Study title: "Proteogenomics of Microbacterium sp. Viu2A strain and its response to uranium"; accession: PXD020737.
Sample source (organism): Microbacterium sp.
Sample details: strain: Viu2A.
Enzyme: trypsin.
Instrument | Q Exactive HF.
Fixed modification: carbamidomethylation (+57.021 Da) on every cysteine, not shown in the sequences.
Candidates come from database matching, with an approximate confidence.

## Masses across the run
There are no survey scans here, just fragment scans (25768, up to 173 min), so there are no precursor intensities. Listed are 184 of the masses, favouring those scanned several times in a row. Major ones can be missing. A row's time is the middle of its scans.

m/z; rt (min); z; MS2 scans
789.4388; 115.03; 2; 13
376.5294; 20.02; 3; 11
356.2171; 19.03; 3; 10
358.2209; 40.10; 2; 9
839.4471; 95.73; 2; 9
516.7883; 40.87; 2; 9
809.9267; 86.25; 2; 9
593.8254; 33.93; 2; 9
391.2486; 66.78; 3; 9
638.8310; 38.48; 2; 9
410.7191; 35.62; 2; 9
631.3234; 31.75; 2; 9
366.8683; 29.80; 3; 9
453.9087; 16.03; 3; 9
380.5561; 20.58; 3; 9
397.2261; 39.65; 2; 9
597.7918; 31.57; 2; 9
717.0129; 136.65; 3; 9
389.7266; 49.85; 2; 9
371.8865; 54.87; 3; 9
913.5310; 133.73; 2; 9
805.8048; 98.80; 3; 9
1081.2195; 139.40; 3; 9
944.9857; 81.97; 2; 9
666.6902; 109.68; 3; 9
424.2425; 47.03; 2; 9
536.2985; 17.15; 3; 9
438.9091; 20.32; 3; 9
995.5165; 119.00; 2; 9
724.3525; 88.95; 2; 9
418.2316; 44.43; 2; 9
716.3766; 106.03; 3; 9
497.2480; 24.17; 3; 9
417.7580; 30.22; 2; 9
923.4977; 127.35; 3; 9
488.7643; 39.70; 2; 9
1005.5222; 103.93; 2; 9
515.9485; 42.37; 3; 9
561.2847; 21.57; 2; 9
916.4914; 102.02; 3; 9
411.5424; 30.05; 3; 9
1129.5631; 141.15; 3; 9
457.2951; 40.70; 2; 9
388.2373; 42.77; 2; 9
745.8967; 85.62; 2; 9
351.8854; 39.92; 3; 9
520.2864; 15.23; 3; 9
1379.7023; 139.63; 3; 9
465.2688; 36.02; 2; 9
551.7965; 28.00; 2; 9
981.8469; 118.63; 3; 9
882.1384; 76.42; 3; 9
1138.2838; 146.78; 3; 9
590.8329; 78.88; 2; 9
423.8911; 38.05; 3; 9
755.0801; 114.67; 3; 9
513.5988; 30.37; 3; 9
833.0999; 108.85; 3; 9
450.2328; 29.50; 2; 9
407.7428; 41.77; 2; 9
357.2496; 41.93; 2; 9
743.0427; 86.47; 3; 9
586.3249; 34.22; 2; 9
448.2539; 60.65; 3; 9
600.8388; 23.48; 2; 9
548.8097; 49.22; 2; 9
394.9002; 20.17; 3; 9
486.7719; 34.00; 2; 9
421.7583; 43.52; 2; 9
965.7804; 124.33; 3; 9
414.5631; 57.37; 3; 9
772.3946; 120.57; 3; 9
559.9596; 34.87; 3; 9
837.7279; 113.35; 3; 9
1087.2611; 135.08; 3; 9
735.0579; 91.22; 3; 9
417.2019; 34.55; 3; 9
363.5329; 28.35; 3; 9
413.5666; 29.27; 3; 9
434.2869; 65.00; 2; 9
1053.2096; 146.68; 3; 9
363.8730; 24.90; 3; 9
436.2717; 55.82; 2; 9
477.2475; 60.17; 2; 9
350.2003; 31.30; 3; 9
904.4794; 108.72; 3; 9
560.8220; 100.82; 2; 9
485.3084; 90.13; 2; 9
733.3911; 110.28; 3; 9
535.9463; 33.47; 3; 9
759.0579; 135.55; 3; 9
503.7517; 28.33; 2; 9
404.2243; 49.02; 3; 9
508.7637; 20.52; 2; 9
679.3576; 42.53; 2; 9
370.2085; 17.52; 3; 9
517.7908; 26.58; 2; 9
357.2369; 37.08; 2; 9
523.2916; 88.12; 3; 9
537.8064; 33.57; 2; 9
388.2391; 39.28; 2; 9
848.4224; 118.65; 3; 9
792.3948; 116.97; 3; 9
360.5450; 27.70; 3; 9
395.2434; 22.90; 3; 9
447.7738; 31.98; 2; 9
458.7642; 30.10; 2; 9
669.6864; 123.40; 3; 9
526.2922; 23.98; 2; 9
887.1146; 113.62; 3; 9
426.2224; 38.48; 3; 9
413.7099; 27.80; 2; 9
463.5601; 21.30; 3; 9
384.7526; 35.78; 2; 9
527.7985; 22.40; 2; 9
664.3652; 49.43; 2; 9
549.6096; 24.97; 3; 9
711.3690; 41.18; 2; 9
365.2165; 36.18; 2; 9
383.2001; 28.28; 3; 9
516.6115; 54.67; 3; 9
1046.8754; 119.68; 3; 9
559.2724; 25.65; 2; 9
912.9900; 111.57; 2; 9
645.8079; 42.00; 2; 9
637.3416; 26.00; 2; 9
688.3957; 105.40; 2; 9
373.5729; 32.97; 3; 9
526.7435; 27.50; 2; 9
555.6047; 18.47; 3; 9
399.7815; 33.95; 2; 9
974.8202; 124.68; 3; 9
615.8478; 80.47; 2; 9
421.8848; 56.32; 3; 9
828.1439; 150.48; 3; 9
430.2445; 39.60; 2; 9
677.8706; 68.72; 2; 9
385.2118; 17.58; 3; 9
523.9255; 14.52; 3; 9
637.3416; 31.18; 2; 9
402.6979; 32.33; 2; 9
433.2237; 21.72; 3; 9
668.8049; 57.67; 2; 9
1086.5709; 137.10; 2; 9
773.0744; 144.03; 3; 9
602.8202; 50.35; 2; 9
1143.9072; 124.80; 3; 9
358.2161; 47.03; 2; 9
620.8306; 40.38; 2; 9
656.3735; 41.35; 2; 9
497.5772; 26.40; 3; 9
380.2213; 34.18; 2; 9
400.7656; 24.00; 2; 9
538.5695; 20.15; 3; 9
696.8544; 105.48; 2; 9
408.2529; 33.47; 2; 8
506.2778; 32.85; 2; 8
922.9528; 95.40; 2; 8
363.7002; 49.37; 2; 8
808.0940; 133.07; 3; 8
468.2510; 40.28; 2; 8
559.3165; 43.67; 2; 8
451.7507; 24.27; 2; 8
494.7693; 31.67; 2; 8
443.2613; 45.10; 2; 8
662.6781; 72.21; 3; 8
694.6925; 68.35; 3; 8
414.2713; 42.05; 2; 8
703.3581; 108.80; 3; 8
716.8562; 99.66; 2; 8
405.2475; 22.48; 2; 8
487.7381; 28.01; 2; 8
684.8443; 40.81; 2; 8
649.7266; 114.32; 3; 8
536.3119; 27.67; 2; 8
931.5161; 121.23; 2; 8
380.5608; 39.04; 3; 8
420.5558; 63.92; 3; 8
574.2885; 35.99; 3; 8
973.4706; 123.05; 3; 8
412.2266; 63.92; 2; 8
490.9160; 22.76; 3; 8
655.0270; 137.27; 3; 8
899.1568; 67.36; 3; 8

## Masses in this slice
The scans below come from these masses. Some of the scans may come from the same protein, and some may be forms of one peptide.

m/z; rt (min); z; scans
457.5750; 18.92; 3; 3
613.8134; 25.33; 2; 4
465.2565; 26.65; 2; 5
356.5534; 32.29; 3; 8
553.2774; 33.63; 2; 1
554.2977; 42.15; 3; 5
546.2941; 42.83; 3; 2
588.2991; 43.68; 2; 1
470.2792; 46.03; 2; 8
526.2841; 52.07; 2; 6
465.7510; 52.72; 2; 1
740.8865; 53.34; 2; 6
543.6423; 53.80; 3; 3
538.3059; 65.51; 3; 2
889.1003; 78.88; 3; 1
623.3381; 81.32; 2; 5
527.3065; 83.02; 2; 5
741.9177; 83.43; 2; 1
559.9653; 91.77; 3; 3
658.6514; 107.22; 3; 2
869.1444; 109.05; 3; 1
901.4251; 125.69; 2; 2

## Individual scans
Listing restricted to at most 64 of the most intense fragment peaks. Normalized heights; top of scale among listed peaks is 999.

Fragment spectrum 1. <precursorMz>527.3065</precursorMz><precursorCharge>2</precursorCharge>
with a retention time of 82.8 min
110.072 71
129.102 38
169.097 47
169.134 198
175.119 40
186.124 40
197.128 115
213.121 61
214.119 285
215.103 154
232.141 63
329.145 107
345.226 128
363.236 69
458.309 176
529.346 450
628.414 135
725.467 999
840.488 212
Fragment ions: 175.119 [y1+ +R], 232.141 [y2+ +G], 345.226 [y3+ +L], 458.309 [y4+ +L], 529.346 [y5+ +A], 628.414 [y6+ +V], 725.467 [y7+ +P], 363.236 [y7++], 840.488 [y8+ +D], 214.119 [b3+ +GGV], 329.145 [b4+ +D], 186.124 [a3+], 169.134 [int PV-CO], 197.128 [int PV], 215.103 [int VD]
Leading candidate: GGVDPVALLGR
Match confidence: 99%
Not ruled out: none close
From: Sugar phosphate isomerase/epimerase (PWF71_12085, A0AAJ5SKD1, Microbacterium maritypicum)

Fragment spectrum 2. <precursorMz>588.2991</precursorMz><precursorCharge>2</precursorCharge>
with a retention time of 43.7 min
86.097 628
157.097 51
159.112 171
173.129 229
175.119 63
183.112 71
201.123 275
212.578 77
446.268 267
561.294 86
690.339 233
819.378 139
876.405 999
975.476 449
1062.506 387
Fragment ions: 175.119 [y1+ +R], 446.268 [y4+ +SIA], 561.294 [y5+ +D], 690.339 [y6+ +E], 819.378 [y7+ +E], 876.405 [y8+ +G], 975.476 [y9+ +V], 1062.506 [y10+ +S], 201.123 [b2+ +IS], 183.112 [b2-H2O+], 173.129 [a2+], 157.097 [int VG], 86.097 [immonium L/I]
Leading candidate: ISVGEEDSIAR
Match confidence: 99%
Not ruled out: none close
From: Aromatic amino acid aminotransferase (pat, A0A4Y4B141, Microbacterium maritypicum)

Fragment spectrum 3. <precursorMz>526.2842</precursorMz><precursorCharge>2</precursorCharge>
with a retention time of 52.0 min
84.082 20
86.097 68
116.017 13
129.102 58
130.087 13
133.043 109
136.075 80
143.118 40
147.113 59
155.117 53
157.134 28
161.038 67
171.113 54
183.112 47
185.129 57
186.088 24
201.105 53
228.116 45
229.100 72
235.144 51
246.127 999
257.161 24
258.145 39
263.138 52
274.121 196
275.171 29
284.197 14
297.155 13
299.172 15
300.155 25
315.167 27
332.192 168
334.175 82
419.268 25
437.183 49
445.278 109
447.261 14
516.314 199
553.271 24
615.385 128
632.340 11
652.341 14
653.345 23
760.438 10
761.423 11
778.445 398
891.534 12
Fragment ions: 147.113 [y1+ +K], 275.171 [y2+ +Q], 332.192 [y3+ +G], 445.278 [y4+ +I], 516.314 [y5+ +A], 615.385 [y6+ +V], 778.445 [y7+ +Y], 891.534 [y8+ +I], 274.121 [b2+ +CI], 437.183 [b3+ +Y], 129.102 [y1-H2O+], 130.087 [y1-NH3+], 257.161 [y2-H2O+], 258.145 [y2-NH3+], 315.167 [y3-NH3+], 761.423 [y7-NH3+], 133.043 [a1+], 246.127 [a2+], 143.118 [int VA-CO], 157.134 [int AI-CO], 171.113 [int VA], 185.129 [int AI], 186.088 [int GQ], 235.144 [int YV-CO], 263.138 [int YV], 284.197 [int VAI], 299.172 [int IGQ], 334.175 [int YVA], 447.261 [int IYVA], 84.082 [immonium K-NH3], 86.097 [immonium L/I], 136.075 [immonium Y]
Leading candidate: CIYVAIGQK
Match confidence: 99%
Not ruled out: none close
From: F0F1 ATP synthase subunit alpha (atpA, A0ACD4B1R8, Microbacterium maritypicum)

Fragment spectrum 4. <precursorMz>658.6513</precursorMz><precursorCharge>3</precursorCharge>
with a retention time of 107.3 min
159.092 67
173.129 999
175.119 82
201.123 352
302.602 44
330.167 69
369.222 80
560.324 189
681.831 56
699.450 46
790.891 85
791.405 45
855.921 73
Fragment ions: 175.119 [y1+ +R], 560.324 [y5+], 201.123 [b2+ +SL], 330.167 [b3+ +E], 173.129 [a2+]
Leading candidate: SLEAFAM[Oxidation]FASDLDAASRR
Match confidence: 60%
Not ruled out: none close
From: F0F1 ATP synthase subunit alpha (atpA, A0ACD4B1R8, Microbacterium maritypicum), if the peptide is right

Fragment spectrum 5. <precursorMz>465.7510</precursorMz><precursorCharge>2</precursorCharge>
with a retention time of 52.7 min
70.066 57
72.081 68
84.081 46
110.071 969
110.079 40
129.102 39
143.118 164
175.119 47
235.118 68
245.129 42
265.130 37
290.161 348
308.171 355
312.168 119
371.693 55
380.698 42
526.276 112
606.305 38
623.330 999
Fragment ions: 175.119 [y1+ +R], 623.330 [y4+ +WVY], 312.168 [y4++], 308.171 [b3+ +HLG], 606.305 [y4-NH3+], 290.161 [b3-H2O+], 72.081 [immonium V], 110.071 [immonium H]
Leading candidate: HLGWVYR
Match confidence: 35%
Not ruled out: none close
From: ABC transporter permease (RSA3_07710, A0A147F898, Microbacterium testaceum), if the peptide is right

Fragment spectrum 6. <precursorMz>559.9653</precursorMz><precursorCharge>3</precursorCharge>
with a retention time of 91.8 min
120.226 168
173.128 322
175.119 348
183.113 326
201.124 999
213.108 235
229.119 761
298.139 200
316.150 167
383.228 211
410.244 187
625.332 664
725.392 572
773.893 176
Fragment ions: 175.119 [y1+ +R], 410.244 [y6++], 625.332 [y10++], 725.392 [y12++ +SI], 229.119 [b2+ +LD], 316.150 [b3+ +S], 773.893 [y13-H2O++], 298.139 [b3-H2O+], 201.124 [a2+]
Leading candidate: LDSIEVSDVLRFER
Match confidence: 85%
Not ruled out: LDTVEVSDVLRFER - 5%
From: F0F1 ATP synthase subunit alpha (atpA, A0ACD4B1R8, Microbacterium maritypicum)

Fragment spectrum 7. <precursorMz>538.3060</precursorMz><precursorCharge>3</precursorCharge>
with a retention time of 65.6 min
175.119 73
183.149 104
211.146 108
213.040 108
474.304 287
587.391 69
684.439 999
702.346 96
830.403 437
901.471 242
Fragment ions: 175.119 [y1+ +R], 474.304 [y4+ +LSV], 587.391 [y5+ +L], 684.439 [y6+ +P], 702.346 [b6+], 830.403 [b7+ +Q], 183.149 [int PL-CO], 211.146 [int PL]
Leading candidate: SERVTEQVPLLSVR
Match confidence: 90%
Not ruled out: none close
From: ABC transporter ATP-binding protein (NMQ05_11845, A0ACD4B2I8, Microbacterium maritypicum)

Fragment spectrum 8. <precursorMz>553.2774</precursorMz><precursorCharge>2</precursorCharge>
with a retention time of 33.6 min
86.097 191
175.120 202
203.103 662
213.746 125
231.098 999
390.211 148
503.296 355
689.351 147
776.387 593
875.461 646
Fragment ions: 175.120 [y1+ +R], 390.211 [y4+ +GTG], 503.296 [y5+ +L], 689.351 [y7+ +AD], 776.387 [y8+ +S], 875.461 [y9+ +V], 231.098 [b2+ +TE], 203.103 [a2+], 86.097 [immonium L/I]
Leading candidate: TEVSADLGTGR
Match confidence: 99%
Not ruled out: none close
From: ROK family protein (PWF71_16805, A0AAJ5VAZ8, Microbacterium maritypicum)

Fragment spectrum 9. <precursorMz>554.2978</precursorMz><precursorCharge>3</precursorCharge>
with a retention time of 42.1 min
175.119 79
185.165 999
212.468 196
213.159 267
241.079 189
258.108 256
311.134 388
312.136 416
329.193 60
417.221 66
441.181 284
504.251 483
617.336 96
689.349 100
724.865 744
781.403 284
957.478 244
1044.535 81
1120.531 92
Fragment ions: 175.119 [y1+ +R], 417.221 [y4+ +GGQ], 504.251 [y5+ +S], 617.336 [y6+ +L], 957.478 [y9+ +PNE], 1120.531 [y10+ +Y], 689.349 [y12++ +TR], 724.865 [y13++ +A], 781.403 [y14++ +L], 213.159 [b2+ +VL], 1044.535 [b9+], 185.165 [a2+], 329.193 [int ATR]
Leading candidate: VLATRYPNELSGGQR
Match confidence: 99%
Not ruled out: none close
From: ABC transporter ATP-binding protein (NMQ05_11845, A0ACD4B2I8, Microbacterium maritypicum)

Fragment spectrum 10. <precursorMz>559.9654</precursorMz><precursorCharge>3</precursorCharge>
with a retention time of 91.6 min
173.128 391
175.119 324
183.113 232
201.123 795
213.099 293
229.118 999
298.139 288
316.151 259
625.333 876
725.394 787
The same precursor as scan 6 and at about the same time. The peaks in common include scan 6's b2+, b3+, y1+, y10++ and y12++.
Fragment ions: 175.119 [y1+ +R], 625.333 [y10++], 725.394 [y12++ +SI], 229.118 [b2+ +LD], 316.151 [b3+ +S], 298.139 [b3-H2O+], 201.123 [a2+]
Leading candidate: LDSIEVSDVLRFER
Match confidence: 85%
Not ruled out: none close
From: F0F1 ATP synthase subunit alpha (atpA, A0ACD4B1R8, Microbacterium maritypicum)

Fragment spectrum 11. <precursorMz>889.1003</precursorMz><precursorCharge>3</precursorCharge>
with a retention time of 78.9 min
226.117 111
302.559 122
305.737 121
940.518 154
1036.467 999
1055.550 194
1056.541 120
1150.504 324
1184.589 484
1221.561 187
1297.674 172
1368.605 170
Fragment ions: 1036.467 [y8+], 1150.504 [y9+ +N], 1221.561 [y10+ +A], 1368.605 [y11+ +F], 940.518 [b9+], 1055.550 [b10+ +D], 1184.589 [b11+ +E], 1297.674 [b12+ +I], 1056.541 [b19++], 226.117 [int PQ]
Leading candidate: GRIVEQGTVDEIFANPQQEYTDR
Match confidence: 90%
Not ruled out: none close
From: ABC transporter ATP-binding protein (NMQ05_11845, A0ACD4B2I8, Microbacterium maritypicum)

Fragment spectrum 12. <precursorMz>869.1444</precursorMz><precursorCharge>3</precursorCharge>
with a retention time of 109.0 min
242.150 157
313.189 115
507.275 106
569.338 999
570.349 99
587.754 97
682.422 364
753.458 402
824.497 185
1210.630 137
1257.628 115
Fragment ions: 569.338 [y5+], 682.422 [y6+ +I], 753.458 [y7+ +A], 824.497 [y8+ +A], 242.150 [b2+ +IQ], 313.189 [b3+ +A], 1210.630 [b11+]
Leading candidate: IQAVVEDRGIETIEDLAAIPPTVR
Match confidence: 90%
Not ruled out: none close
From: ABC transporter ATP-binding protein (NMQ05_11845, A0ACD4B2I8, Microbacterium maritypicum)

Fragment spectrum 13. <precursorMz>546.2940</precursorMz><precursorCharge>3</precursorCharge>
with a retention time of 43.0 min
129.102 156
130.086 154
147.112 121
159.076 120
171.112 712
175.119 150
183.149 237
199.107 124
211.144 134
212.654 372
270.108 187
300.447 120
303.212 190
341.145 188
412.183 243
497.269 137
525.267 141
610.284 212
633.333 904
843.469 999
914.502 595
Fragment ions: 175.119 [y1+ +R], 303.212 [y2+ +K], 633.333 [y6+], 843.469 [y8+ +PL], 914.502 [y9+ +A], 199.107 [b2+ +TP], 610.284 [b7+], 171.112 [a2+], 183.149 [int PL-CO], 211.144 [int PL], 270.108 [int PGD], 341.145 [int PGDA], 412.183 [int PGDAA], 525.267 [int PGDAAI]
Leading candidate: TPPGDAAIAPLSGGEKR
Match confidence: 90%
Not ruled out: none close
From: Energy-dependent translational throttle protein EttA (ettA, A0ACD4B1E5, Microbacterium maritypicum)

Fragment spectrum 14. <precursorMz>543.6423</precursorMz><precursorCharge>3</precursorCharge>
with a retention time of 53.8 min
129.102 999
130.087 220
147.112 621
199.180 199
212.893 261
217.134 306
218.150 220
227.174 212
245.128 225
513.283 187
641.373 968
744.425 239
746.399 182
Fragment ions: 147.112 [y1+ +K], 218.150 [y2+ +A], 744.425 [y8+], 513.283 [b5+], 641.373 [b6+ +K], 129.102 [y1-H2O+], 130.087 [y1-NH3+], 217.134 [int PF-CO], 245.128 [int PF]
Leading candidate: LRDAGKPFAEAAAIAK
Match confidence: 90%
Not ruled out: none close
From: Acyl-CoA dehydrogenase family protein (NMQ05_09255, A0ACD4B1F0, Microbacterium maritypicum)

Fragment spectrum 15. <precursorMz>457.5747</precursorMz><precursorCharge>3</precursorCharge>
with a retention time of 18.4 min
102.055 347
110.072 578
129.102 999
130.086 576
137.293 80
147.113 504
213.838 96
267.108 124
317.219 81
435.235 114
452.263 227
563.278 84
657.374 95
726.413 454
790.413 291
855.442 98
Fragment ions: 147.113 [y1+ +K], 317.219 [y3+ +GI], 790.413 [y7+], 452.263 [b4+], 129.102 [y1-H2O+], 130.086 [y1-NH3+], 726.413 [y7-CH4SO+], 435.235 [b4-NH3+], 267.108 [int HE], 102.055 [immonium E], 110.072 [immonium H]
Leading candidate: KSVHEPM[Oxidation]QTGIK
Match confidence: 90%
Not ruled out: none close
From: F0F1 ATP synthase subunit alpha (atpA, A0ACD4B1R8, Microbacterium maritypicum)

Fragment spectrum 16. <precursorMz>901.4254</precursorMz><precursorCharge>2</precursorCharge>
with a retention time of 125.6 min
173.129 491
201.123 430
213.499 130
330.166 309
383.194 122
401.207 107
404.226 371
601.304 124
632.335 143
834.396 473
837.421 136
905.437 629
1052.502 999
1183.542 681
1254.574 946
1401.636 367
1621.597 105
Fragment ions: 404.226 [y4+], 632.335 [y6+ +LD], 834.396 [y8+ +SD], 905.437 [y9+ +A], 1052.502 [y10+ +F], 1183.542 [y11+ +M], 1254.574 [y12+ +A], 1401.636 [y13+ +F], 201.123 [b2+ +SL], 330.166 [b3+ +E], 401.207 [b4+ +A], 383.194 [b4-H2O+], 601.304 [b6-H2O+], 173.129 [a2+]
Leading candidate: SLEAFAMFASDLDAASR
Match confidence: 99%
Not ruled out: none close
From: F0F1 ATP synthase subunit alpha (atpA, A0ACD4B1R8, Microbacterium maritypicum)

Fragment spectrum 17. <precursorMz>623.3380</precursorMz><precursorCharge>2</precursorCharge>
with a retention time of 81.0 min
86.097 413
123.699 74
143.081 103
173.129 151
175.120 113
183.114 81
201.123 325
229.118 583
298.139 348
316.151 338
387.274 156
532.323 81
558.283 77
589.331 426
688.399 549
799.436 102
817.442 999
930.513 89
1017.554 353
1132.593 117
Relative to scan 6, this peptide measures about 432.21 Da lighter. Recurring here: that scan's b2+, b3+ and y1+.
Fragment ions: 175.120 [y1+ +R], 387.274 [y3+ +VL], 589.331 [y5+ +SD], 688.399 [y6+ +V], 817.442 [y7+ +E], 930.513 [y8+ +I], 1017.554 [y9+ +S], 1132.593 [y10+ +D], 229.118 [b2+ +LD], 316.151 [b3+ +S], 558.283 [b5+ +IE], 799.436 [y7-H2O+], 298.139 [b3-H2O+], 201.123 [a2+], 86.097 [immonium L/I]
Leading candidate: LDSIEVSDVLR
Match confidence: 99%
Not ruled out: none close
From: F0F1 ATP synthase subunit alpha (atpA, A0ACD4B1R8, Microbacterium maritypicum)

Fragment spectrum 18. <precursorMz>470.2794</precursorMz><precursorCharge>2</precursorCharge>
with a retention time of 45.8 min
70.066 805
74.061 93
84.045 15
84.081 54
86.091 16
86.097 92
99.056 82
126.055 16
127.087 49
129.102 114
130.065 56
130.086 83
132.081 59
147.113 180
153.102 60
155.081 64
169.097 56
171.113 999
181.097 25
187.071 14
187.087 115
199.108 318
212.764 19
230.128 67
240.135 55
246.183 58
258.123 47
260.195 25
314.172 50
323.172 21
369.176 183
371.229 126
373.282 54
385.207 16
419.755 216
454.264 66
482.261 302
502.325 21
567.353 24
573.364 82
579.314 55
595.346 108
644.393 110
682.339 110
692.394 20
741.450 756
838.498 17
Fragment ions: 147.113 [y1+ +K], 260.195 [y2+ +I], 373.282 [y3+ +L], 502.325 [y4+ +E], 573.364 [y5+ +A], 644.393 [y6+ +A], 741.450 [y7+ +P], 371.229 [y7++], 838.498 [y8+ +P], 419.755 [y8++], 199.108 [b2+ +TP], 129.102 [y1-H2O+], 130.086 [y1-NH3+], 181.097 [b2-H2O+], 74.061 [a1+], 171.113 [a2+], 169.097 [int PA], 240.135 [int PAA], 314.172 [int AEL], 369.176 [int PAAE], 385.207 [int AAEL], 482.261 [int PAAEL], 579.314 [int PPAAEL], 595.346 [int PAAELI], 70.066 [immonium P], 84.045 [immonium E-H2O], 84.081 [immonium K-NH3], 86.097 [immonium L/I]
Leading candidate: TPPAAELIK
Match confidence: 99%
Not ruled out: none close
From: 50S ribosomal protein L11 (rplK, A0ACD4B4N3, Microbacterium maritypicum)

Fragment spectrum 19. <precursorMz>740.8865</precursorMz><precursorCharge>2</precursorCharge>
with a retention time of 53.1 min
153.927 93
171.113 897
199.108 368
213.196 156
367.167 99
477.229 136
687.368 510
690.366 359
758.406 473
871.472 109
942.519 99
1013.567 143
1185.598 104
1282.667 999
Compared with scan 13, the neutral mass is about 156.10 Da lighter. Shared peaks include scan 13's b2+. Shifted by that mass: scan 13's y6+ to 477.229 (y5+ here), y8+ to 687.368 (y7+ here), y9+ to 758.406 (y8+ here).
Fragment ions: 477.229 [y5+], 687.368 [y7+ +PL], 758.406 [y8+ +A], 871.472 [y9+ +I], 942.519 [y10+ +A], 1013.567 [y11+ +A], 1185.598 [y13+ +GD], 1282.667 [y14+ +P], 690.366 [y15++ +P], 199.108 [b2+ +TP], 171.113 [a2+]
Leading candidate: TPPGDAAIAPLSGGEK
Match confidence: 99%
Not ruled out: none close
From: Energy-dependent translational throttle protein EttA (ettA, A0ACD4B1E5, Microbacterium maritypicum)

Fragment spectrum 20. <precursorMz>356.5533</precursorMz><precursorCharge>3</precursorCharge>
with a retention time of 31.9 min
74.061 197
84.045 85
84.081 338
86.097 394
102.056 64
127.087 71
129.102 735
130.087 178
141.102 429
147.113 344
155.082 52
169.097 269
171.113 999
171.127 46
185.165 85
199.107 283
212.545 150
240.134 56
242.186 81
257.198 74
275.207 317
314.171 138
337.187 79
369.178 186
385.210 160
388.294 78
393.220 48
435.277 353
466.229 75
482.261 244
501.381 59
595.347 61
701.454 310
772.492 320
Against scan 18, the neutral mass is about 128.09 Da heavier. Recurring here: scan 18's b2+ and y1+. Shifted by that mass, divided by the ion's charge: that scan's y2+ to 388.294 (y3+ here), y3+ to 501.381 (y4+ here), y5+ to 701.454 (y6+ here), y6+ to 772.492 (y7+ here), y7++ to 435.277 (y8++ here).
Fragment ions: 147.113 [y1+ +K], 74.061 [y1++], 275.207 [y2+ +K], 388.294 [y3+ +I], 501.381 [y4+ +L], 701.454 [y6+ +AE], 772.492 [y7+ +A], 435.277 [y8++ +P], 199.107 [b2+ +TP], 129.102 [y1-H2O+], 130.087 [y1-NH3+], 257.198 [y2-H2O+], 171.113 [a2+], 141.102 [int PA-CO], 169.097 [int PA], 240.134 [int PAA], 242.186 [int IK], 314.171 [int AEL], 337.187 [int PPAA], 369.178 [int PAAE], 385.210 [int AAEL], 466.229 [int PPAAE], 482.261 [int PAAEL], 595.347 [int PAAELI], 84.045 [immonium E-H2O], 84.081 [immonium K-NH3], 86.097 [immonium L/I], 102.056 [immonium E]
Leading candidate: TPPAAELIKK
Match confidence: 99%
Not ruled out: none close
From: 50S ribosomal protein L11 (rplK, A0ACD4B4N3, Microbacterium maritypicum)

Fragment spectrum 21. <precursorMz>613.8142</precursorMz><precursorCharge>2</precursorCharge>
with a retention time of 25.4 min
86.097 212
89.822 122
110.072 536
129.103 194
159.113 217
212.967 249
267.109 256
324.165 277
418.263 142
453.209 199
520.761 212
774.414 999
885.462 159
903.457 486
Fragment ions: 418.263 [y4+], 774.414 [y7+ +PMQ], 903.457 [y8+ +E], 520.761 [y9++ +H], 324.165 [b3+ +SVH], 453.209 [b4+ +E], 129.103 [y1-H2O+], 159.113 [a2+], 267.109 [int HE], 86.097 [immonium L/I], 110.072 [immonium H]
Leading candidate: SVHEPMQTGIK
Match confidence: 90%
Not ruled out: none close
From: F0F1 ATP synthase subunit alpha (atpA, A0ACD4B1R8, Microbacterium maritypicum)

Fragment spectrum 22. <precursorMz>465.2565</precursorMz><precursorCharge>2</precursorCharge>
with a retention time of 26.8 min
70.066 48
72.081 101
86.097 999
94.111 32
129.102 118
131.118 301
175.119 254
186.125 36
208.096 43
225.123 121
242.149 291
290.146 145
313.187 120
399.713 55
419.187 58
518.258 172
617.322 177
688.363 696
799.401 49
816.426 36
Fragment ions: 175.119 [y1+ +R], 290.146 [y2+ +D], 419.187 [y3+ +E], 518.258 [y4+ +V], 617.322 [y5+ +V], 688.363 [y6+ +A], 816.426 [y7+ +Q], 242.149 [b2+ +IQ], 313.187 [b3+ +A], 799.401 [y7-NH3+], 399.713 [y7-H2O++], 225.123 [b2-NH3+], 72.081 [immonium V], 86.097 [immonium L/I]
Leading candidate: IQAVVEDR
Match confidence: 99%
Not ruled out: none close
From: ABC transporter ATP-binding protein (NMQ05_11845, A0ACD4B2I8, Microbacterium maritypicum)

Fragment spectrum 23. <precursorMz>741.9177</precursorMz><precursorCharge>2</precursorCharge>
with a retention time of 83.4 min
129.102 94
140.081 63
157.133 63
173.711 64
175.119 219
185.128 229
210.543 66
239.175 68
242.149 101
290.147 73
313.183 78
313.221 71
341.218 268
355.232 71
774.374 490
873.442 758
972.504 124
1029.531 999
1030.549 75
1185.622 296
Fragment ions: 175.119 [y1+ +R], 290.147 [y2+ +D], 774.374 [y7+], 873.442 [y8+ +V], 972.504 [y9+ +V], 1029.531 [y10+ +G], 1185.622 [y12+ +GV], 185.128 [b2+ +LA], 355.232 [b4+ +IG], 157.133 [a2+], 242.149 [int AIG], 341.218 [int AIGV]
Leading candidate: LAIGVGVVGANIEDR
Match confidence: 99%
Not ruled out: none close
From: Isocitrate lyase/phosphoenolpyruvate mutase family protein (PWF71_09870, A0AAJ5SH37, Microbacterium maritypicum)

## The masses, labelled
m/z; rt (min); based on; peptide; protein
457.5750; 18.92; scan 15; KSVHEPM[Oxidation]QTGIK; atpA
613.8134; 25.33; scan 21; SVHEPMQTGIK; atpA
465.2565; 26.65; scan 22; IQAVVEDR; ABC transporter ATP-binding protein (A0ACD4B2I8)
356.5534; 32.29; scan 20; TPPAAELIKK; rplK
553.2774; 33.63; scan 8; TEVSADLGTGR; ROK family protein (A0AAJ5VAZ8)
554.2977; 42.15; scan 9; VLATRYPNELSGGQR; ABC transporter ATP-binding protein (A0ACD4B2I8)
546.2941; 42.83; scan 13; TPPGDAAIAPLSGGEKR; ettA
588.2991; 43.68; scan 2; ISVGEEDSIAR; pat
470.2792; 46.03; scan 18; TPPAAELIK; rplK
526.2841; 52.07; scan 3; CIYVAIGQK; atpA
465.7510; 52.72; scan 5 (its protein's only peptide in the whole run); HLGWVYR (only a guess); ABC transporter permease (A0A147F898), if the peptide is right (rests on one peptide)
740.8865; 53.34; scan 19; TPPGDAAIAPLSGGEK; ettA
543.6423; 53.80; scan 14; LRDAGKPFAEAAAIAK; Acyl-CoA dehydrogenase family protein (A0ACD4B1F0)
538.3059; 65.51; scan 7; SERVTEQVPLLSVR; ABC transporter ATP-binding protein (A0ACD4B2I8)
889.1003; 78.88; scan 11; GRIVEQGTVDEIFANPQQEYTDR; ABC transporter ATP-binding protein (A0ACD4B2I8)
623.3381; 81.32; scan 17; LDSIEVSDVLR; atpA
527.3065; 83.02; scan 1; GGVDPVALLGR; Sugar phosphate isomerase/epimerase (A0AAJ5SKD1)
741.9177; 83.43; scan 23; LAIGVGVVGANIEDR; Isocitrate lyase/phosphoenolpyruvate mutase family protein (A0AAJ5SH37)
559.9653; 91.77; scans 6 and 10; LDSIEVSDVLRFER; atpA
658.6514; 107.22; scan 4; SLEAFAM[Oxidation]FASDLDAASRR (uncertain); atpA, if the peptide is right
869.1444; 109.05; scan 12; IQAVVEDRGIETIEDLAAIPPTVR; ABC transporter ATP-binding protein (A0ACD4B2I8)
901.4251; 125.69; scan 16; SLEAFAMFASDLDAASR; atpA

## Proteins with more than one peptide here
- Scans 3, 6, 10, 15, 16, 17 and 21: 6 peptides of F0F1 ATP synthase subunit alpha (atpA, A0ACD4B1R8, Microbacterium maritypicum). These scans cover residues 144-155, 205-213, 403-419 and 457-470 of its 546 residues. Scan 4 may belong here too.
- Scans 7, 9, 11, 12 and 22: 5 peptides of ABC transporter ATP-binding protein (NMQ05_11845, A0ACD4B2I8, Microbacterium maritypicum). These scans cover residues 2-15, 274-297, 435-449 and 520-542 of its 557 residues.
- Scans 13 and 19: 2 peptides of Energy-dependent translational throttle protein EttA (ettA, A0ACD4B1E5, Microbacterium maritypicum). These scans cover residues 151-167 of its 559 residues.
- Scans 18 and 20: 2 peptides of 50S ribosomal protein L11 (rplK, A0ACD4B4N3, Microbacterium maritypicum). These scans cover residues 74-83 of its 143 residues.